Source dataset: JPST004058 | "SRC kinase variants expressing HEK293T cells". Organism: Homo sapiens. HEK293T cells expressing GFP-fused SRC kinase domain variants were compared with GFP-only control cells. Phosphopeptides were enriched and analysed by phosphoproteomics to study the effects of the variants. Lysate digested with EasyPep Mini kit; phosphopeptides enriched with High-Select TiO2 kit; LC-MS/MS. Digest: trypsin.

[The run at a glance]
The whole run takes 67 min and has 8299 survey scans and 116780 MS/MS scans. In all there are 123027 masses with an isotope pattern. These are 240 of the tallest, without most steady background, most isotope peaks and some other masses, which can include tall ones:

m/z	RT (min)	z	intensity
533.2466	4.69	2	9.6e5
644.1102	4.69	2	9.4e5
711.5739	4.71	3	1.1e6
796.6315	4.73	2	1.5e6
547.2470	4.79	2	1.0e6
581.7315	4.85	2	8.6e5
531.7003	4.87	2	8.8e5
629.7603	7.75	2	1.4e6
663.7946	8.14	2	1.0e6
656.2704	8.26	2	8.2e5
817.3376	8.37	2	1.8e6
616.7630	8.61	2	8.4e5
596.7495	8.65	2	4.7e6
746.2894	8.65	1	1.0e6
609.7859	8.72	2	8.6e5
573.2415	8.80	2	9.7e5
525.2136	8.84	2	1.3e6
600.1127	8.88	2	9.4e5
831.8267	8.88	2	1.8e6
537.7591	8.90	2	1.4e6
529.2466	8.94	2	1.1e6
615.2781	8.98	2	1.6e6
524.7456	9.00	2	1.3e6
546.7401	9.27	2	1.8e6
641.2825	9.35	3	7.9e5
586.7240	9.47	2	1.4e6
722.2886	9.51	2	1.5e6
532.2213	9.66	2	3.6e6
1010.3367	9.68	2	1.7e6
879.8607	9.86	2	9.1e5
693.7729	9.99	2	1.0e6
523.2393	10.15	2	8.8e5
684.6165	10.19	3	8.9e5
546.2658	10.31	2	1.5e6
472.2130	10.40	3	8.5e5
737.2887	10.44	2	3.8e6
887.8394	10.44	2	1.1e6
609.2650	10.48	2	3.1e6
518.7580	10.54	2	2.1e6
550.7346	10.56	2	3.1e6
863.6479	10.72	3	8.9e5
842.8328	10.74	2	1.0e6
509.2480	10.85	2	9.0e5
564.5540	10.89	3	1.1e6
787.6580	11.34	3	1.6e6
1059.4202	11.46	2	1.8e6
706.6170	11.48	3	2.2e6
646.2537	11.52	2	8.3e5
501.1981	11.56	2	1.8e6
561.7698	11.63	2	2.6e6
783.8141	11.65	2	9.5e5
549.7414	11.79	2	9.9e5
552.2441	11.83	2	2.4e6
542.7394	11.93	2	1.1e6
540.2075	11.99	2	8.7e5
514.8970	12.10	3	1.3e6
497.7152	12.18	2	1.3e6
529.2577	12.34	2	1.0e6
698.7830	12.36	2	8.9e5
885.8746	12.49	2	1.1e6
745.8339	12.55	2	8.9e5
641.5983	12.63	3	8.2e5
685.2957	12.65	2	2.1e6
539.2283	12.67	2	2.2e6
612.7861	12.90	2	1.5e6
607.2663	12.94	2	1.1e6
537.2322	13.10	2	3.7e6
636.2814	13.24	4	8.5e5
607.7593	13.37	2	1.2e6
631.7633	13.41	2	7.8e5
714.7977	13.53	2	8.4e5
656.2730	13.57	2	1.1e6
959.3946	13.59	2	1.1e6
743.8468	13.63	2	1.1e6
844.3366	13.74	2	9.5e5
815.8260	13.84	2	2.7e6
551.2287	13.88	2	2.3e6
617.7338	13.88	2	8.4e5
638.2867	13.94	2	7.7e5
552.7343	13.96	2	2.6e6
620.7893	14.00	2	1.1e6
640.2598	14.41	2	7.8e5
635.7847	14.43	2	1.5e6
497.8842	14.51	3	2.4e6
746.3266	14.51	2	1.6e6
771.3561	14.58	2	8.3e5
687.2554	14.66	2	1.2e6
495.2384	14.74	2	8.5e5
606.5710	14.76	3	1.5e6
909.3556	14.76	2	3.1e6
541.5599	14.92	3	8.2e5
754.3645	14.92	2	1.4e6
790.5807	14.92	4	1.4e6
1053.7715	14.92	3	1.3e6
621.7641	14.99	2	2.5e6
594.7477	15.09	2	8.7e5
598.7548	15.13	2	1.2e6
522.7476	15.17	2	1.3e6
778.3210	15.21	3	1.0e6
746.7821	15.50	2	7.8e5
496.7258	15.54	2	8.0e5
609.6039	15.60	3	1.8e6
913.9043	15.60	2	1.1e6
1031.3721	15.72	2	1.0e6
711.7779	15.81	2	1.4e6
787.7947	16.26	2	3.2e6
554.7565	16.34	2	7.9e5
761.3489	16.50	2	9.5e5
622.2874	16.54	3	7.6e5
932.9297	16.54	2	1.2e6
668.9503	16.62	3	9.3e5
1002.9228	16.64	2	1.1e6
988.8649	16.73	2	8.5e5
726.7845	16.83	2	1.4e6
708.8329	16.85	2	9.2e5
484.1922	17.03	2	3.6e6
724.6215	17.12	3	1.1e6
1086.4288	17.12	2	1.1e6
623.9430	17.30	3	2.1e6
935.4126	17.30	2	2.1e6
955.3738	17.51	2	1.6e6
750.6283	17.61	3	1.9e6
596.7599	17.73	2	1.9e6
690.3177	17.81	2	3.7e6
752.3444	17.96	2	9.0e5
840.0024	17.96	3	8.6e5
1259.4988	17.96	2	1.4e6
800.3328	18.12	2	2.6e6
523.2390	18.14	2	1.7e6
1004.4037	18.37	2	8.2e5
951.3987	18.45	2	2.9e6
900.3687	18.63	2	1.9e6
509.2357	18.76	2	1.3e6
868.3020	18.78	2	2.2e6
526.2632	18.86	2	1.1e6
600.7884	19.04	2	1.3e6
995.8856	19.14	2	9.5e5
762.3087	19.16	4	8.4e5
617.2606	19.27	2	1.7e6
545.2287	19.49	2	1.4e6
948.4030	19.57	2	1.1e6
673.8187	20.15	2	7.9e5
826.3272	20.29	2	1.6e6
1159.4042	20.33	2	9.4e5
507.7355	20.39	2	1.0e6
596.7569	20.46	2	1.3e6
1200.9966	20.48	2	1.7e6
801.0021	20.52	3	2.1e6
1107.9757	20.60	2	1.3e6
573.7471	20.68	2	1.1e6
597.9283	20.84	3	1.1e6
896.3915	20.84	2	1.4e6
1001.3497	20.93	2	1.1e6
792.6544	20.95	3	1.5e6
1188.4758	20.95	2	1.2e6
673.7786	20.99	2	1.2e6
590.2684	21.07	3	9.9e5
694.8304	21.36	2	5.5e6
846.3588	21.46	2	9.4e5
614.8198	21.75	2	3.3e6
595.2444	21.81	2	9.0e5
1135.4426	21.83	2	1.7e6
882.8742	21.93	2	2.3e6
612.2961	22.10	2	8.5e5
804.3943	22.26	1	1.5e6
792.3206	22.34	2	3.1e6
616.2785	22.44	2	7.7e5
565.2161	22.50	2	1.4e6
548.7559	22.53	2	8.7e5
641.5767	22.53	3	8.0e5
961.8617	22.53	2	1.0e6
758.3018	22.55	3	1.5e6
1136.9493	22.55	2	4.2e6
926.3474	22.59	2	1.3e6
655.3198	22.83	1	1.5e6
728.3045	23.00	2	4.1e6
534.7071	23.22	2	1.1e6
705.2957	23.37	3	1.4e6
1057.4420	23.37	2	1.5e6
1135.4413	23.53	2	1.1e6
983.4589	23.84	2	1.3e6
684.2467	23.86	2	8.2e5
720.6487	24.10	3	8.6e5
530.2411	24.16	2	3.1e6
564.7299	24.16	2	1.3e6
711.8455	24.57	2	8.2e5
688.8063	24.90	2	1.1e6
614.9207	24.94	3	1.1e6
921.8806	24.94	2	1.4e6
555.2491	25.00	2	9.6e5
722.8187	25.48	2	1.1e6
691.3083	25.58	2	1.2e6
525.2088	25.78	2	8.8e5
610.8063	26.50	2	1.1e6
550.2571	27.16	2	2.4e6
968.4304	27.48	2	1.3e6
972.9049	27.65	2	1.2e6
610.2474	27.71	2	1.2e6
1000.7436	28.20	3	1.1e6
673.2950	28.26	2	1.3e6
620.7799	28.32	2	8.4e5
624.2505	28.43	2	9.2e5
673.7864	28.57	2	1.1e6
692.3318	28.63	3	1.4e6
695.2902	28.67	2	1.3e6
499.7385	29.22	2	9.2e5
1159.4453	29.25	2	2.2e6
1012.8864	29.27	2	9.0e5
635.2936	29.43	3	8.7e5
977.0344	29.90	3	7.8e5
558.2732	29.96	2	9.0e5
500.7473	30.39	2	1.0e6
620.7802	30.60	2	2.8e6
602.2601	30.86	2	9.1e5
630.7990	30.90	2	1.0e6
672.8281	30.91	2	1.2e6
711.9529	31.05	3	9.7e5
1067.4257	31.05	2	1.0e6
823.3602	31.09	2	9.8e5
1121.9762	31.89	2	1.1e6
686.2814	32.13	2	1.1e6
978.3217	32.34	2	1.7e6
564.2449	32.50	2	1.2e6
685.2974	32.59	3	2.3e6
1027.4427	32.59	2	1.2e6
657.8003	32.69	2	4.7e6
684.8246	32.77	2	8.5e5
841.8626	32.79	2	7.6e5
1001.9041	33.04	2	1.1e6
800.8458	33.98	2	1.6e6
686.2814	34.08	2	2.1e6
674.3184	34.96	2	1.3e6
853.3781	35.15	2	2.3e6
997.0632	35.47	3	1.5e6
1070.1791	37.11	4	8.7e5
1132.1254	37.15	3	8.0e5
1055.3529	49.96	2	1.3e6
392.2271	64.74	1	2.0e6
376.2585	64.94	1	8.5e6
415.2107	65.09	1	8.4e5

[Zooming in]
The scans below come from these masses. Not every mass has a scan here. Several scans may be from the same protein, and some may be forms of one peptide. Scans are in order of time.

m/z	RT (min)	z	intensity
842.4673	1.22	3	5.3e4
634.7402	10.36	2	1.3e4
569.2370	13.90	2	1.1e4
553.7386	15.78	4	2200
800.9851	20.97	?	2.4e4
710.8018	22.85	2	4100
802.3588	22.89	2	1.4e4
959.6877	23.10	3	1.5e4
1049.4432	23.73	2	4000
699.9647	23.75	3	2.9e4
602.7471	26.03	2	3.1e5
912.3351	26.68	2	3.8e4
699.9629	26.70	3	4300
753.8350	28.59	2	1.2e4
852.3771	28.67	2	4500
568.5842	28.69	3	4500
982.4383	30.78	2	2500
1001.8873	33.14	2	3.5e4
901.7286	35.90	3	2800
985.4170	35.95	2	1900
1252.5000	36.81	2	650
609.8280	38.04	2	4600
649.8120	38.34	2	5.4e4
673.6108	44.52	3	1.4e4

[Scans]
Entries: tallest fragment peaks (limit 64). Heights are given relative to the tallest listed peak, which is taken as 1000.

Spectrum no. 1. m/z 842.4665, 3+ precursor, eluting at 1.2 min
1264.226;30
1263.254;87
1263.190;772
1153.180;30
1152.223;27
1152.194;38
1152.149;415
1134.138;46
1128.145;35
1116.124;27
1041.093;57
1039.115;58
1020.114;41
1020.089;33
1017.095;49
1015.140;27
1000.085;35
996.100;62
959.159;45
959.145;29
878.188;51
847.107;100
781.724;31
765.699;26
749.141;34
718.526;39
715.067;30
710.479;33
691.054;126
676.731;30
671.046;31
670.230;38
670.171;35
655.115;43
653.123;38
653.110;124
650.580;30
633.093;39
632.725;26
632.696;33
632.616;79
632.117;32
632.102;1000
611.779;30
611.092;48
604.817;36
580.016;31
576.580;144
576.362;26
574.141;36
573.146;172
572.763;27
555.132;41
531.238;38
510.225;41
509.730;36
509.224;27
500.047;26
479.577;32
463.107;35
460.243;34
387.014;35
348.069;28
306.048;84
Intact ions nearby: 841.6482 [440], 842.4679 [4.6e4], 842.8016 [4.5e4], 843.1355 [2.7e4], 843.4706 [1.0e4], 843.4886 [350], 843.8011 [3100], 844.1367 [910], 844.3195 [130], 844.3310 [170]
Interpreted peaks: 1116.124 is y20 2+, 1263.190 is p 2+
Possible peptides:
* MYRKTYHMVGLAYPAAVIVTLK - 20%
* NVLEALWRIIRTEGLWRPM(+15.99)R - 15%
* none of these - 65%
More than one sequence is compatible with the scan.

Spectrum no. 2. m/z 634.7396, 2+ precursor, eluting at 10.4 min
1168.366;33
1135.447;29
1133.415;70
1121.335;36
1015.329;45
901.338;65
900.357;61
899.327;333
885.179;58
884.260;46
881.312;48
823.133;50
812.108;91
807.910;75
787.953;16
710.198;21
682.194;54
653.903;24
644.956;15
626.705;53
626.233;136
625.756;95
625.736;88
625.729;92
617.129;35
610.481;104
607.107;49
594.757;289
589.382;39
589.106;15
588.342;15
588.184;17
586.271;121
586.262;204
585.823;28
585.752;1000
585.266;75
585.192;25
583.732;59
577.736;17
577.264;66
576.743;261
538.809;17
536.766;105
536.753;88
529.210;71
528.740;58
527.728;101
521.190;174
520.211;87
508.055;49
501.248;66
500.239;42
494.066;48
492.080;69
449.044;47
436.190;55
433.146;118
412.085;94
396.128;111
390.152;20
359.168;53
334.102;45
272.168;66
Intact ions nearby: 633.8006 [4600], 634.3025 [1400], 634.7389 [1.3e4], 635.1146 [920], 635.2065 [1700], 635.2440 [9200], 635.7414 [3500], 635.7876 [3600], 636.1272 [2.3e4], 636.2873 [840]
Interpreted peaks: 272.168 is y2, 359.168 is int RDS, 500.239 is b4, 529.210 is y8-H3PO4 2+, 585.752 is p-H3PO4 2+, 625.736 is p-H2O 2+, 626.233 is p-NH3 2+, 682.194 is y4, 884.260 is y6, 899.327 is b7-H3PO4
Possible peptides:
* IDRDSY(+79.97)S(+79.97)PR - 80%
* IDRDS(+79.97)Y(+79.97)SPR - 10%
* IDRDS(+79.97)YS(+79.97)PR - 10%
Same sequence; the site is what is uncertain.

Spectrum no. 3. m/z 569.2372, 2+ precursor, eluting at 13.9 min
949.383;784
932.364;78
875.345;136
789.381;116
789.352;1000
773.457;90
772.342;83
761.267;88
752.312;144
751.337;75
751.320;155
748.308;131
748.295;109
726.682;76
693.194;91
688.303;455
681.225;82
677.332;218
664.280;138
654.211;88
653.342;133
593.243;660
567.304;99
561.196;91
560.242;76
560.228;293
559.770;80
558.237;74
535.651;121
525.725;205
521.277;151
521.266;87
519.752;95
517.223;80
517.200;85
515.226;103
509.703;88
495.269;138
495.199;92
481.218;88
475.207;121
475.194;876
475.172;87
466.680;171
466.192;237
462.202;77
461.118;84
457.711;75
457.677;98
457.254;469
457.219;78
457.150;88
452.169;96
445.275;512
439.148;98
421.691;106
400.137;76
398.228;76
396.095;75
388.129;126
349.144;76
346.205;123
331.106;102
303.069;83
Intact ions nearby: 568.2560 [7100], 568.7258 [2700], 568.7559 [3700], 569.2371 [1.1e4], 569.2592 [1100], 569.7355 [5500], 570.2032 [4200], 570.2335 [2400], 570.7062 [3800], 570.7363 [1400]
Interpreted peaks: 331.106 is b3-H2O, 346.205 is y4, 445.275 is y5, 466.192 is y8-H2O 2+, 466.680 is y8-NH3 2+, 475.194 is y8 2+, 517.200 is y9-NH3 2+, 560.228 is p-H2O 2+, 688.303 is y6, 693.194 is b5, 789.352 is y7, 932.364 is y8-NH3, 949.383 is y8
Possible peptides:
* STC(+57.02)TY(+79.97)VGAAK - 99%

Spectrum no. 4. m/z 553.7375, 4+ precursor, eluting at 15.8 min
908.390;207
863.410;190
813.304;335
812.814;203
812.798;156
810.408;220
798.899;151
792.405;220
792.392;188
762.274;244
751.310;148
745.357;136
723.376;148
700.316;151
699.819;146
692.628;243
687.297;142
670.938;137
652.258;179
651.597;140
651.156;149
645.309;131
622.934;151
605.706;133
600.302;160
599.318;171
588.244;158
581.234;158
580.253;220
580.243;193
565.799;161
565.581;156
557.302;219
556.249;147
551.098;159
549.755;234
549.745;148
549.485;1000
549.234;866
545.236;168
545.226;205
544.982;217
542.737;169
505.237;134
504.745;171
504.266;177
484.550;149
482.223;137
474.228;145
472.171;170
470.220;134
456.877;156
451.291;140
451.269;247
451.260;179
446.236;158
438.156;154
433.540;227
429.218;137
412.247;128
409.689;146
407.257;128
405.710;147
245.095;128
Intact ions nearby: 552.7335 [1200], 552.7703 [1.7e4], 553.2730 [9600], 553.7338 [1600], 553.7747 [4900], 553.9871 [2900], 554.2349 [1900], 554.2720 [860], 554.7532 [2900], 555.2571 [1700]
Interpreted peaks: 429.218 is b8-H2O 2+, 451.269 is b4, 549.234 is p-H2O 4+, 549.485 is p-NH3 4+, 580.243 is y5, 762.274 is y12 2+, 812.798 is y13 2+
Possible peptides:
* HSIIHTGEKPY(+79.97)EC(+57.02)SEC(+57.02)GK - 60%
* none of these - 40%

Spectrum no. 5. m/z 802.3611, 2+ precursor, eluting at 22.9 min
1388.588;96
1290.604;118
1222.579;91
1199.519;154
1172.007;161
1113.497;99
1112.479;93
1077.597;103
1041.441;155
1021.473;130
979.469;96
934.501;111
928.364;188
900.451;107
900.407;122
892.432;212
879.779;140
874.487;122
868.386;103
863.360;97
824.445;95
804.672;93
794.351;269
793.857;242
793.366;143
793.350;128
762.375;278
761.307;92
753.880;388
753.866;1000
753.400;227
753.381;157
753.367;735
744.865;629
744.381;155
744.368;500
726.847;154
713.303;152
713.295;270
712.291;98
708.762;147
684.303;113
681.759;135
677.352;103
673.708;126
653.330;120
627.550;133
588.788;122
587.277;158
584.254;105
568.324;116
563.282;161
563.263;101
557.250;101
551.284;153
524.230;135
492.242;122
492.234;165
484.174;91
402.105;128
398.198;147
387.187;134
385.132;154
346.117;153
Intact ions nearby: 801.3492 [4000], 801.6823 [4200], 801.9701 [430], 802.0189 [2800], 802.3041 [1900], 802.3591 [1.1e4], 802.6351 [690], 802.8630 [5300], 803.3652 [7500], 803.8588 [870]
Interpreted peaks: 387.187 is y3-H2O, 484.174 is b4, 492.234 is y4, 551.284 is b11-H3PO4 2+, 563.263 is y5, 712.291 is b6, 753.367 is p-H3PO4 2+, 753.866 is p-H3PO4 2+ isotope, 793.350 is p-H2O 2+, 793.857 is p-NH3 2+, 892.432 is y8, 928.364 is b8, 1021.473 is y9, 1041.441 is b9, 1112.479 is b10, 1199.519 is b11, 1290.604 is y12-H3PO4, 1388.588 is y12
Possible peptides:
* KSS(+79.97)TVESEIASEEK - 45%
* KSST(+79.97)VESEIASEEK - 45%
* KS(+79.97)STVESEIASEEK - 5%
Same sequence; the site is what is uncertain.

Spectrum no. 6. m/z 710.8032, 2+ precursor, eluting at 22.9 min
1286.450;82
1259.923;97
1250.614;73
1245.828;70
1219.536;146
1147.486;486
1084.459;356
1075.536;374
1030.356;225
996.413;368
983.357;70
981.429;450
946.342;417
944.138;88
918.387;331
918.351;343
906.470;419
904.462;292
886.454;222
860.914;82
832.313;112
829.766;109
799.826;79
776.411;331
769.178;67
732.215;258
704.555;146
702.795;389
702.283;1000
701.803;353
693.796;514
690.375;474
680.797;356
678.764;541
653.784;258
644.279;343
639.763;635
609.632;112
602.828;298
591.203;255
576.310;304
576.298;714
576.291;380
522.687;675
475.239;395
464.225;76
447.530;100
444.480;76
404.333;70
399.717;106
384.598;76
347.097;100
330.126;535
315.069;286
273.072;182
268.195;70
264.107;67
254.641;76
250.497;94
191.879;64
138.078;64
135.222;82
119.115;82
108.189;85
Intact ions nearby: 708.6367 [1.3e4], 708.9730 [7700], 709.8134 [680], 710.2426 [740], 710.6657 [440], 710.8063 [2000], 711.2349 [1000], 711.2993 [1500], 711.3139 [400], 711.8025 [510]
Interpreted peaks: 475.239 is y3, 576.291 is y4, 644.279 is y10-H2O 2+, 701.803 is p-H2O 2+, 702.283 is p-NH3 2+, 732.215 is b6, 776.411 is y6, 886.454 is y7-H2O, 904.462 is y7, 918.351 is a8, 946.342 is b8, 1147.486 is y8
Possible peptides:
* DSAY(+79.97)QSITHYR - 95%

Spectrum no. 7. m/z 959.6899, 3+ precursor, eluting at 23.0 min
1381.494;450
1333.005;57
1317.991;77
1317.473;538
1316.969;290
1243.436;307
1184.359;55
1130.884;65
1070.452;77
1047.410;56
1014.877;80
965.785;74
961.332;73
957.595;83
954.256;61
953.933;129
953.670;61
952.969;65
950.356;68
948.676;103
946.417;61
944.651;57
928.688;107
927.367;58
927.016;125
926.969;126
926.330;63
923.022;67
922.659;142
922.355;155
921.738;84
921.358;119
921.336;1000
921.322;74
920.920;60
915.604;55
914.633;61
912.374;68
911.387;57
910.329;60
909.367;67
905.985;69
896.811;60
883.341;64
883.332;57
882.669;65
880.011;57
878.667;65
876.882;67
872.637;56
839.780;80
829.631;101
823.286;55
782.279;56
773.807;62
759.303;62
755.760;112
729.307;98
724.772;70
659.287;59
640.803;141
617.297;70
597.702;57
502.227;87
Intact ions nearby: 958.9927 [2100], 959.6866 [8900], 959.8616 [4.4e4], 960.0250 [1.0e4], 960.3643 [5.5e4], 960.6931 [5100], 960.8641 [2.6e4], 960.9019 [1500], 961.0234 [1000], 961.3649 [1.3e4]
Interpreted peaks: 502.227 is y4-H2O, 617.297 is y5, 839.780 is b14 2+, 927.016 is p-H3PO4 3+, 1070.452 is y9, 1130.884 is b19 2+, 1243.436 is b21 2+, 1316.969 is b22 2+, 1317.473 is b22 2+ isotope, 1381.494 is b23 2+
Possible peptides:
* DTHEDHDTS(+79.97)TENTDESNHDPQFEP - 25%
* DT(+79.97)HEDHDTSTENTDESNHDPQFEP - 20%
* DTHEDHDT(+79.97)STENTDESNHDPQFEP - 10%
* DTHEDHDTST(+79.97)ENTDESNHDPQFEP - 10%
* none of these - 35%
Same sequence; the site is what is uncertain.

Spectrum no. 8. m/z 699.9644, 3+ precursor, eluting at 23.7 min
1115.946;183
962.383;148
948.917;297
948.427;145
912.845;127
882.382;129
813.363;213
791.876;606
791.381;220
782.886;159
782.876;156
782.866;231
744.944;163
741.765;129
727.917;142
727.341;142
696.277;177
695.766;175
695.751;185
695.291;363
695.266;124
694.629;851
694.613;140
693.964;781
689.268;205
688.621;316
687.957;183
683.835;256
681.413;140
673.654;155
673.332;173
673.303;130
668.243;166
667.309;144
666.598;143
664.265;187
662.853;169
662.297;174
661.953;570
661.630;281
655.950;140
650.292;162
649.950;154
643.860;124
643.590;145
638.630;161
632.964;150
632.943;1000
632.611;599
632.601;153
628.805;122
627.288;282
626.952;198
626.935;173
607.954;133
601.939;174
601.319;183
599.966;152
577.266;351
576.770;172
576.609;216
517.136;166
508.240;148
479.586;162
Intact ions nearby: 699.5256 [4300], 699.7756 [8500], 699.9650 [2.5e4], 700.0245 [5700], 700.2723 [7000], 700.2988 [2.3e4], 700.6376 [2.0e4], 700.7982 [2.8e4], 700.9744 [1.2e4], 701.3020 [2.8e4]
Interpreted peaks: 508.240 is y8 2+, 517.136 is b4, 576.770 is y9 2+, 627.288 is y10 2+, 632.611 is y15 3+, 632.943 is y15 3+ isotope, 667.309 is p-H3PO4 3+, 683.835 is y11 2+, 693.964 is p-H2O 3+, 727.341 is y12 2+, 741.765 is b11 2+, 782.866 is y13-NH3 2+, 791.381 is y13 2+, 948.427 is y15 2+, 962.383 is b16 2+
Possible peptides:
* DSAY(+79.97)QSITHY(+79.97)RPVSASR - 85%
* DS(+79.97)AYQSITHY(+79.97)RPVSASR - 15%
Same sequence; the site is what is uncertain.

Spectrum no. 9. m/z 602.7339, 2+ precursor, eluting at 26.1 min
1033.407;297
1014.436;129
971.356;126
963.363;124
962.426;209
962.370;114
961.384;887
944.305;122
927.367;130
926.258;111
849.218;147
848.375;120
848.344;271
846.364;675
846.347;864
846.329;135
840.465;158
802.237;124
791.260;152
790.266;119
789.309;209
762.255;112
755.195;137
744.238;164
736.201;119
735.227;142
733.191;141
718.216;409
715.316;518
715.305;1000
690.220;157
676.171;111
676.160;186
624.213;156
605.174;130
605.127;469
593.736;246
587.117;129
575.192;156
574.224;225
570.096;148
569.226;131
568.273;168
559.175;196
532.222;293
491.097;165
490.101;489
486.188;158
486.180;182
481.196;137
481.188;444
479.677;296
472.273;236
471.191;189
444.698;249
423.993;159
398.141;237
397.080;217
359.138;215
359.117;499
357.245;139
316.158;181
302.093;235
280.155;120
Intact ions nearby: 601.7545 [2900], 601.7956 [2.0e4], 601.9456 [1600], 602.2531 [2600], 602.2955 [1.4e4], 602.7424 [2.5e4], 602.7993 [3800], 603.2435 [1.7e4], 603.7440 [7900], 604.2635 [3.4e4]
Interpreted peaks: 357.245 is y3, 359.117 is b4, 472.273 is y4, 481.188 is y7 2+, 490.101 is int DMY(+79.97), 574.224 is y9 2+, 593.736 is p-H2O 2+, 605.127 is int DMY(+79.97)D, 715.305 is y5, 733.191 is b6, 846.347 is y6, 961.384 is y7
Possible peptides:
* GDADMY(+79.97)DLPK - 99%

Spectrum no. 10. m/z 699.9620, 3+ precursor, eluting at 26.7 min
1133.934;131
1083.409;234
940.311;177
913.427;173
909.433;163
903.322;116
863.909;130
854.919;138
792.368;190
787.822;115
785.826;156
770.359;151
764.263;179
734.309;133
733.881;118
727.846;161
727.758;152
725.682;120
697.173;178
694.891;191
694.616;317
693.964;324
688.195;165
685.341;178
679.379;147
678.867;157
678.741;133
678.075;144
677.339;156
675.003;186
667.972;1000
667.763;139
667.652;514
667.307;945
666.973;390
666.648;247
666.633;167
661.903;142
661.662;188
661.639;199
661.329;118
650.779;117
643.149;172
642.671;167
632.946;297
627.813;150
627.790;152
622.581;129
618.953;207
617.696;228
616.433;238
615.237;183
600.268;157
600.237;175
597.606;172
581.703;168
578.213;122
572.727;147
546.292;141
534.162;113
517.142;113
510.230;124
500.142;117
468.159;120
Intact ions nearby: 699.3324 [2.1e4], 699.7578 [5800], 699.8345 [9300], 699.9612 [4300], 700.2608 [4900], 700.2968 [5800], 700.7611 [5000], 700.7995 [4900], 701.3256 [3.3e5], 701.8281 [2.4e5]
Interpreted peaks: 517.142 is b4, 667.307 is p-H3PO4 3+, 693.964 is p-H2O 3+, 863.909 is y14-H3PO4 2+
Possible peptides:
* DSAY(+79.97)QS(+79.97)ITHYRPVSASR - 25%
* DSAY(+79.97)QSITHYRPVS(+79.97)ASR - 10%
* DSAY(+79.97)QSITHY(+79.97)RPVSASR - 5%
* DSAY(+79.97)QSIT(+79.97)HYRPVSASR - 5%
* none of these - 55%
Same sequence; the site is what is uncertain.

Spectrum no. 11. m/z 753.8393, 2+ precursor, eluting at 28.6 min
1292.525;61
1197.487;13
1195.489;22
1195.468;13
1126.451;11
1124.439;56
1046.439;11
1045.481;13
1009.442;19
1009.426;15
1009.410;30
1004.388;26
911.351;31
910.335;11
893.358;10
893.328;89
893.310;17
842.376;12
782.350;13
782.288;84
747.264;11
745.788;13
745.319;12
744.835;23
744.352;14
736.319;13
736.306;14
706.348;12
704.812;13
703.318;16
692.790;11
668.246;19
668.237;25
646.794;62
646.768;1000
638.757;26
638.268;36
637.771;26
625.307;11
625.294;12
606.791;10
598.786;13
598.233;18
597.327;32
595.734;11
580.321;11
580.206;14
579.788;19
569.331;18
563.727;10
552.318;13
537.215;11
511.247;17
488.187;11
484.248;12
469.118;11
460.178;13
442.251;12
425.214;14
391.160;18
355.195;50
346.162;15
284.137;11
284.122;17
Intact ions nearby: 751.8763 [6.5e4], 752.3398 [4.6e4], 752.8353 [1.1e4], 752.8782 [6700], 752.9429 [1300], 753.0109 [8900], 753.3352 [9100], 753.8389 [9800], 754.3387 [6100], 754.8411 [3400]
Interpreted peaks: 284.122 is int PAD, 425.214 is y3, 511.247 is int PADVQ, 569.331 is a6, 597.327 is b6, 598.233 is y9 2+, 625.294 is int PADVQN, 637.771 is y10-H2O 2+, 638.268 is y10-NH3 2+, 646.768 is y10 2+, 668.246 is y4, 703.318 is y11 2+, 744.835 is p-H2O 2+, 745.319 is p-NH3 2+, 782.288 is y5, 893.328 is y6-NH3, 910.335 is y6, 1009.410 is y7, 1124.439 is y8, 1195.468 is y9, 1292.525 is y10
Possible peptides:
* TLPADVQNY(+79.97)YSR - 90%
* TLPADVQNYY(+79.97)SR - 5%
Same sequence; the site is what is uncertain.

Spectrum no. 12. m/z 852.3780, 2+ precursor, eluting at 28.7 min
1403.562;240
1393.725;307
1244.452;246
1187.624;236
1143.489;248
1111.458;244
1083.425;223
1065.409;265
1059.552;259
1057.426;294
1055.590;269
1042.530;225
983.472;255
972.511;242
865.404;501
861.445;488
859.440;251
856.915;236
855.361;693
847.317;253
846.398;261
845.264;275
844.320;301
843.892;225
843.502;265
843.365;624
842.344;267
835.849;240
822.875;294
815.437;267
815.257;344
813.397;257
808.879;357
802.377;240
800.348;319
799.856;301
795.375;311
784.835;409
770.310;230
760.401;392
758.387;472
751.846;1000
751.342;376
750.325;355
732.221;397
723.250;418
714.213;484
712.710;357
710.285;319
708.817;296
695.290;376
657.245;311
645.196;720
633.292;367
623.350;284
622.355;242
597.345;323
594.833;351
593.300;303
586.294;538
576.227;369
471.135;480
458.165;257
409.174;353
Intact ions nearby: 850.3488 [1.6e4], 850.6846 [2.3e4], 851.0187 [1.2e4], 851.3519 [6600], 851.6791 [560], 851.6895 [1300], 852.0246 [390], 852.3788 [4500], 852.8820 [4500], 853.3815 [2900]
Against scan 6, this peptide measures about 283.15 Da heavier. The peaks in common include that scan's b6. Shifted by that mass: scan 6's y3 to 758.387 (y6 here), y4 to 859.440 (y7 here), y6 to 1059.552 (y9 here), y7 to 1187.624 (y10 here).
Interpreted peaks: 645.196 is b5, 714.213 is b6-H2O, 732.221 is b6, 750.325 is b12 2+, 751.342 is y12 2+, 758.387 is y6, 799.856 is b13 2+, 843.365 is p-H2O 2+, 859.440 is y7, 972.511 is y8, 1042.530 is y9-NH3, 1059.552 is y9, 1065.409 is b9-H2O, 1083.425 is b9, 1187.624 is y10
Possible peptides:
* DSAY(+79.97)QSITHYRPVS - 99%

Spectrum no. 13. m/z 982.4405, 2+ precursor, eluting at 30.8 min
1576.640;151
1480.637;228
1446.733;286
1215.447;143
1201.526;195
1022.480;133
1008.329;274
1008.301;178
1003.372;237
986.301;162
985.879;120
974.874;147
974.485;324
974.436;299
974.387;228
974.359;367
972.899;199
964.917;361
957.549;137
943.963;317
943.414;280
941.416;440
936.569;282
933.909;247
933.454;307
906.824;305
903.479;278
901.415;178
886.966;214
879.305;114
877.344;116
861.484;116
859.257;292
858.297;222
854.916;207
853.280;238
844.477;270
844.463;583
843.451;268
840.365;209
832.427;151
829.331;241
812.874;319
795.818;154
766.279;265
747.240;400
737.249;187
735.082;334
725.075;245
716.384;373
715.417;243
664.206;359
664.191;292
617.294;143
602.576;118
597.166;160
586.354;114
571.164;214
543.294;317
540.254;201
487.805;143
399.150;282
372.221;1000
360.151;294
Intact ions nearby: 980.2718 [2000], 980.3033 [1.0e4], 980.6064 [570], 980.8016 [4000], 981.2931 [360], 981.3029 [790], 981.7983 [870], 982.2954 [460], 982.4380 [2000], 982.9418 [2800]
Interpreted peaks: 372.221 is y3, 543.294 is y9 2+, 586.354 is y5, 664.206 is b4, 747.240 is b5-H2O, 843.451 is y7, 879.305 is b6, 933.454 is p-H3PO4 2+, 1008.329 is b7
Possible peptides:
* YQEY(+79.97)TNELQETLPQK - 90%

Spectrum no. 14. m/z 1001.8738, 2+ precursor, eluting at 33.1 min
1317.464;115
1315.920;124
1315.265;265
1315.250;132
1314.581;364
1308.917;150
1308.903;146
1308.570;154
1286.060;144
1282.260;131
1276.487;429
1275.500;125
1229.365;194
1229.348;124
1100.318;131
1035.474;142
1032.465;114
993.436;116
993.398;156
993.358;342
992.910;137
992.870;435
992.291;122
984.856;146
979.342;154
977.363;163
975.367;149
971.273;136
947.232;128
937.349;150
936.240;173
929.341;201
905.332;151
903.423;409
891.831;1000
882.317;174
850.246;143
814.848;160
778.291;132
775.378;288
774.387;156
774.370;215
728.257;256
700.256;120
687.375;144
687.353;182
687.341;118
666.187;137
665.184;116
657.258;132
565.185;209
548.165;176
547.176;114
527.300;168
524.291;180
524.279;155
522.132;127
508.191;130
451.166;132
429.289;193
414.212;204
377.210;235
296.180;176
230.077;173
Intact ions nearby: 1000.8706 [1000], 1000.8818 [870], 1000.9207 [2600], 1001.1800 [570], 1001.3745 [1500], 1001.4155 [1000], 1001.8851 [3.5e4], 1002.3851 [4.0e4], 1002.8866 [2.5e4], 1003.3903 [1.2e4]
Interpreted peaks: 377.210 is y3, 524.279 is y4, 547.176 is b5-H2O, 548.165 is b5-NH3, 565.185 is b5, 665.184 is int YY(+79.97)EE, 687.341 is y5, 700.256 is a6, 728.257 is b6, 774.370 is y6, 891.831 is y13 2+, 903.423 is y7, 971.273 is b7, 992.870 is p-H2O 2+, 993.358 is p-NH3 2+, 1032.465 is y8, 1100.318 is b8, 1229.365 is b9, 1275.500 is y9
Possible peptides:
* GYNDDYY(+79.97)EESYFTTR - 95%

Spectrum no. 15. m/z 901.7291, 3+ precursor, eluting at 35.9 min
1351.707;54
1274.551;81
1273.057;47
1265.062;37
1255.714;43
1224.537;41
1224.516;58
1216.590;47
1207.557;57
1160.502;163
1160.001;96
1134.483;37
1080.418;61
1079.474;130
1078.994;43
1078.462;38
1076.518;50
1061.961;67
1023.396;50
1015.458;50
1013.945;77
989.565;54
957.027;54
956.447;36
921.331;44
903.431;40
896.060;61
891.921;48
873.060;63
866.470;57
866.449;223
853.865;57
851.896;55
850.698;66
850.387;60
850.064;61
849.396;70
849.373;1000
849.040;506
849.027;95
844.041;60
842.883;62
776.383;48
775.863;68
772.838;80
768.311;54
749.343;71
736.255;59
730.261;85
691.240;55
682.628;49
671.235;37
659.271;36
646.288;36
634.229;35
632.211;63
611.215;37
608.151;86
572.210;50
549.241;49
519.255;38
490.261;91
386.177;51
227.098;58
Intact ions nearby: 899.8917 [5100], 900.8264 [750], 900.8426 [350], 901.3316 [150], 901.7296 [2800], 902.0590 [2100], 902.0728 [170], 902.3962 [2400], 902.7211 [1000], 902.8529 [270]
Interpreted peaks: 490.261 is y8 2+, 519.255 is y4, 659.271 is b6-H2O, 775.863 is y12 2+, 849.040 is y20 3+, 849.373 is y20 3+ isotope, 866.449 is y7, 891.921 is y14 2+, 896.060 is p-NH3 3+, 921.331 is b8, 956.447 is y15 2+, 1013.945 is y16 2+, 1078.462 is y17 2+, 1160.001 is y18 2+, 1160.502 is y18 2+ isotope, 1224.516 is y19 2+, 1273.057 is y20 2+
Possible peptides:
* SAPEYEDETMTVY(+79.97)QIPIHSEQR - 99%

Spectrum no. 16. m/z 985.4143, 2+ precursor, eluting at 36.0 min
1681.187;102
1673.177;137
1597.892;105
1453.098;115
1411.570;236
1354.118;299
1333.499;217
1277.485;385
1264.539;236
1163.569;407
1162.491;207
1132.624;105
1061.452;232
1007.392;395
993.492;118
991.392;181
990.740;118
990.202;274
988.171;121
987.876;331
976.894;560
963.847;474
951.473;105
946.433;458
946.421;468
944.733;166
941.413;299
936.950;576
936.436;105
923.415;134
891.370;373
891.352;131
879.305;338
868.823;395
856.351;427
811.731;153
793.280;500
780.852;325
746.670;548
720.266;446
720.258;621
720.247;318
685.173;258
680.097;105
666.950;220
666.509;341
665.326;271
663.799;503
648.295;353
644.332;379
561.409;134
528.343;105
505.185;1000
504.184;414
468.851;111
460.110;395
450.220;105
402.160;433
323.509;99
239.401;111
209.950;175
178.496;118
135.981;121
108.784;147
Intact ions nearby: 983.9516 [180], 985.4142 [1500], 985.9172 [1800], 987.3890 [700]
Interpreted peaks: 460.110 is int DTY(+79.97), 504.184 is y3, 648.295 is b6, 720.258 is y5, 891.370 is b8-H2O, 946.433 is y7, 976.894 is p-NH3 2+, 1061.452 is y8, 1162.491 is y9
Possible peptides:
* FIGDQSC(+57.02)TDILDTY(+79.97)NK - 90%

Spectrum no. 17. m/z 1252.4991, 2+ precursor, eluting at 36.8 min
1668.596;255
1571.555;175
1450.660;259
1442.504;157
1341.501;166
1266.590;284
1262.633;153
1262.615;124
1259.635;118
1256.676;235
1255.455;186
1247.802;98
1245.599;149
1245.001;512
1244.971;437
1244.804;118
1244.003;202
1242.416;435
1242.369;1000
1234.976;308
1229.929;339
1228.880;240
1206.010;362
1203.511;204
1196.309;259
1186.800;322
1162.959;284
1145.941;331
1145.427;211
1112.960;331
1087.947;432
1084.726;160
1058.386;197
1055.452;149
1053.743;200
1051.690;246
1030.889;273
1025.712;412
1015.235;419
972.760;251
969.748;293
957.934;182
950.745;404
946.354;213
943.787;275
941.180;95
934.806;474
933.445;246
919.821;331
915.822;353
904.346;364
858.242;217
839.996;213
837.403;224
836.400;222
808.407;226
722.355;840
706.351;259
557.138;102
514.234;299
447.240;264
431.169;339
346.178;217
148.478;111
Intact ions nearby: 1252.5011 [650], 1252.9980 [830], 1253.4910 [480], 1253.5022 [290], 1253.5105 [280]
Interpreted peaks: 346.178 is b3, 722.355 is b6, 808.407 is a7, 836.400 is b7, 837.403 is b7 isotope, 933.445 is b8, 1145.427 is y18 2+, 1203.511 is p-H3PO4 2+, 1242.369 is y9, 1244.003 is p-NH3 2+, 1245.599 is b11-NH3, 1262.615 is b11, 1442.504 is y11, 1450.660 is b13, 1571.555 is y12, 1668.596 is y13
Possible peptides:
* TIMVNYNPETVSTDY(+79.97)DMC(+57.02)DR - 90%

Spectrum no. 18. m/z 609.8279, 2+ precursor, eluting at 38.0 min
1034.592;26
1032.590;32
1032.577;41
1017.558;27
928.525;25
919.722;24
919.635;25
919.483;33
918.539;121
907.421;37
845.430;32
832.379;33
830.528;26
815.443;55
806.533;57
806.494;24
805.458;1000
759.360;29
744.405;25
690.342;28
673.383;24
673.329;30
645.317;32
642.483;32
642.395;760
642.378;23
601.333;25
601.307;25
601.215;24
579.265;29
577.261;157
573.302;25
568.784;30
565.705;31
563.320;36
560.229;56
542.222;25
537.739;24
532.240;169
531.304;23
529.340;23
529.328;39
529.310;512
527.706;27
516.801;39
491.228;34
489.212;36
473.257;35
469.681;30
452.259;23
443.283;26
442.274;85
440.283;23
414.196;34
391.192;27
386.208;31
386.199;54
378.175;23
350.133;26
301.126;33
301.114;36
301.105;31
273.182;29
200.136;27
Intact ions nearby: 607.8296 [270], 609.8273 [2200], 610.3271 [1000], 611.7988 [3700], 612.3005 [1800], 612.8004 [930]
Interpreted peaks: 301.114 is b3, 414.196 is b4, 442.274 is y4, 516.801 is y9 2+, 529.310 is y5, 560.229 is b5-NH3, 577.261 is b5, 601.307 is p-NH3 2+, 642.395 is y6, 673.329 is b6-NH3, 690.342 is b6, 759.360 is b7-H2O, 805.458 is y7, 918.539 is y8, 1032.577 is y9
Possible peptides:
* DANLYISGLPR - 99%

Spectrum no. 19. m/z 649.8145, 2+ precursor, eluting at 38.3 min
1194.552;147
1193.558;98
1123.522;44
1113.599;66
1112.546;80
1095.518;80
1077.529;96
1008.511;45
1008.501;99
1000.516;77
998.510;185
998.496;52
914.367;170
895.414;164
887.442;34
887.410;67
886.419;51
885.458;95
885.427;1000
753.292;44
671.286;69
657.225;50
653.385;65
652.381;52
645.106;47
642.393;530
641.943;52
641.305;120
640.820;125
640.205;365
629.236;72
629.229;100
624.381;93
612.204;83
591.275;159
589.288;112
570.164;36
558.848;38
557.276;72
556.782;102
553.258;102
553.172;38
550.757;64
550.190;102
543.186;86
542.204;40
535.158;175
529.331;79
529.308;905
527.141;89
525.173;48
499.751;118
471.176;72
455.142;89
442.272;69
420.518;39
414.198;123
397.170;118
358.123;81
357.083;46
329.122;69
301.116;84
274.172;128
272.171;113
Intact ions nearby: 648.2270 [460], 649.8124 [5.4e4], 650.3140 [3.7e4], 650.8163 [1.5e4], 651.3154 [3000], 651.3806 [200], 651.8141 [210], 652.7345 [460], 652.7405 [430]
Against scan 18, the neutral mass is about 79.97 Da heavier. Recurring here: scan 18's b3, b4, y4, y5 and y6. Moved by the same mass, divided by the ion's charge: that scan's b5 to 657.225, y7 to 885.427, y8 to 998.510, y9 to 1112.546, y9 2+ to 556.782.
Interpreted peaks: 272.171 is y2, 301.116 is b3, 397.170 is b4-NH3, 414.198 is b4, 442.272 is y4, 499.751 is y8 2+, 529.308 is y5, 542.204 is int ANLY(+79.97), 556.782 is y9 2+, 624.381 is y6-H2O, 629.236 is a5, 640.205 is b5-NH3, 641.305 is p-NH3 2+, 642.393 is y6, 657.225 is b5, 753.292 is b6-NH3, 885.427 is y7, 914.367 is b8, 998.510 is y8, 1095.518 is y9-NH3, 1112.546 is y9
Possible peptides:
* DANLY(+79.97)ISGLPR - 99%

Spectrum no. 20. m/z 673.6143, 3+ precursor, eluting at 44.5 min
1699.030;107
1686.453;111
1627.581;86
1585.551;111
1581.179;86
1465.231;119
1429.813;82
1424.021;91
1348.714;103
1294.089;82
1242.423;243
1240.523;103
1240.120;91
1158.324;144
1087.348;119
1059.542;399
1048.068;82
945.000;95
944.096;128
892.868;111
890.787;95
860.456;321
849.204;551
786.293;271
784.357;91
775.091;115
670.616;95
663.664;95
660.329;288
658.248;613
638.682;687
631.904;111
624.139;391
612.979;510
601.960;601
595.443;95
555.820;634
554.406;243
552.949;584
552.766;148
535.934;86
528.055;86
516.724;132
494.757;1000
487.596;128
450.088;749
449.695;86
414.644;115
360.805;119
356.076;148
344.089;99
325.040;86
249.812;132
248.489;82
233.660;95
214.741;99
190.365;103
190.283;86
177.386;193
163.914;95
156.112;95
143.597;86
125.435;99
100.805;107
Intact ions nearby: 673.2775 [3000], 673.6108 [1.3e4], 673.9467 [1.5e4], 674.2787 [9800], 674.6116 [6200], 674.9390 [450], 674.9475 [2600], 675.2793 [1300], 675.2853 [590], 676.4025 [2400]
Interpreted peaks: nothing assigned
Possible peptides: unassigned

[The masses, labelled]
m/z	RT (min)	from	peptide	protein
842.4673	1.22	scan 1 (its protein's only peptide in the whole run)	MYRKTYHMVGLAYPAAVIVTLK (only a guess)	PDE1A, if the peptide is right (rests on one peptide)
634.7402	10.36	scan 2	IDRDSY(+79.97)S(+79.97)PR (site uncertain)	SCAF11
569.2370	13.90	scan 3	STC(+57.02)TY(+79.97)VGAAK	GMPR2 (or a close relative)
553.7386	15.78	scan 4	HSIIHTGEKPY(+79.97)EC(+57.02)SEC(+57.02)GK (uncertain)	ZNF805 (or a close relative), if the peptide is right
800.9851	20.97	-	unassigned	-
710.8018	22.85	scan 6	DSAY(+79.97)QSITHYR	EMD
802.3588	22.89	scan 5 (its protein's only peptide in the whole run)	KSS(+79.97)TVESEIASEEK (site uncertain)	ZBTB1 (rests on one peptide)
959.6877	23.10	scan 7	DTHEDHDTS(+79.97)TENTDESNHDPQFEP (only a guess)	RANBP1, if the peptide is right
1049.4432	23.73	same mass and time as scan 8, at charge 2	DSAY(+79.97)QSITHY(+79.97)RPVSASR (site uncertain)	EMD
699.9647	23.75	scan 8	DSAY(+79.97)QSITHY(+79.97)RPVSASR (site uncertain)	EMD
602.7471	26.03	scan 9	GDADMY(+79.97)DLPK	EMD
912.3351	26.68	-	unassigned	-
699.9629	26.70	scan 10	DSAY(+79.97)QS(+79.97)ITHYRPVSASR (only a guess)	EMD, if the peptide is right
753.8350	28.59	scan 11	TLPADVQNY(+79.97)YSR (site uncertain)	SCAF11
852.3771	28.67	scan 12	DSAY(+79.97)QSITHYRPVS	EMD
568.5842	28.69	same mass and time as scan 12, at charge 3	DSAY(+79.97)QSITHYRPVS	EMD
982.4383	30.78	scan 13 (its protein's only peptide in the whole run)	YQEY(+79.97)TNELQETLPQK	TBK1 (rests on one peptide)
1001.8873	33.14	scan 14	GYNDDYY(+79.97)EESYFTTR	EMD
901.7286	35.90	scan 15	SAPEYEDETMTVY(+79.97)QIPIHSEQR	ELAC2
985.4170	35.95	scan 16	FIGDQSC(+57.02)TDILDTY(+79.97)NK	BRWD3
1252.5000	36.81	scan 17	TIMVNYNPETVSTDY(+79.97)DMC(+57.02)DR	CAD
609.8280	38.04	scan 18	DANLYISGLPR	ELAVL1
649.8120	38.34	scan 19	DANLY(+79.97)ISGLPR	ELAVL1
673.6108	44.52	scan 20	unassigned	-

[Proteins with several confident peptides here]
- Scans 2 and 11: 2 peptides of Protein SCAF11 (SCAF11, Q99590). These scans cover residues 957-965 and 1153-1164 of its 1463 residues.
- Scans 6, 8, 9, 12 and 14: 5 peptides of Emerin (EMD, P50402). These scans cover residues 69-78, 89-103 and 158-174 of its 254 residues. Scan 10 may belong here too.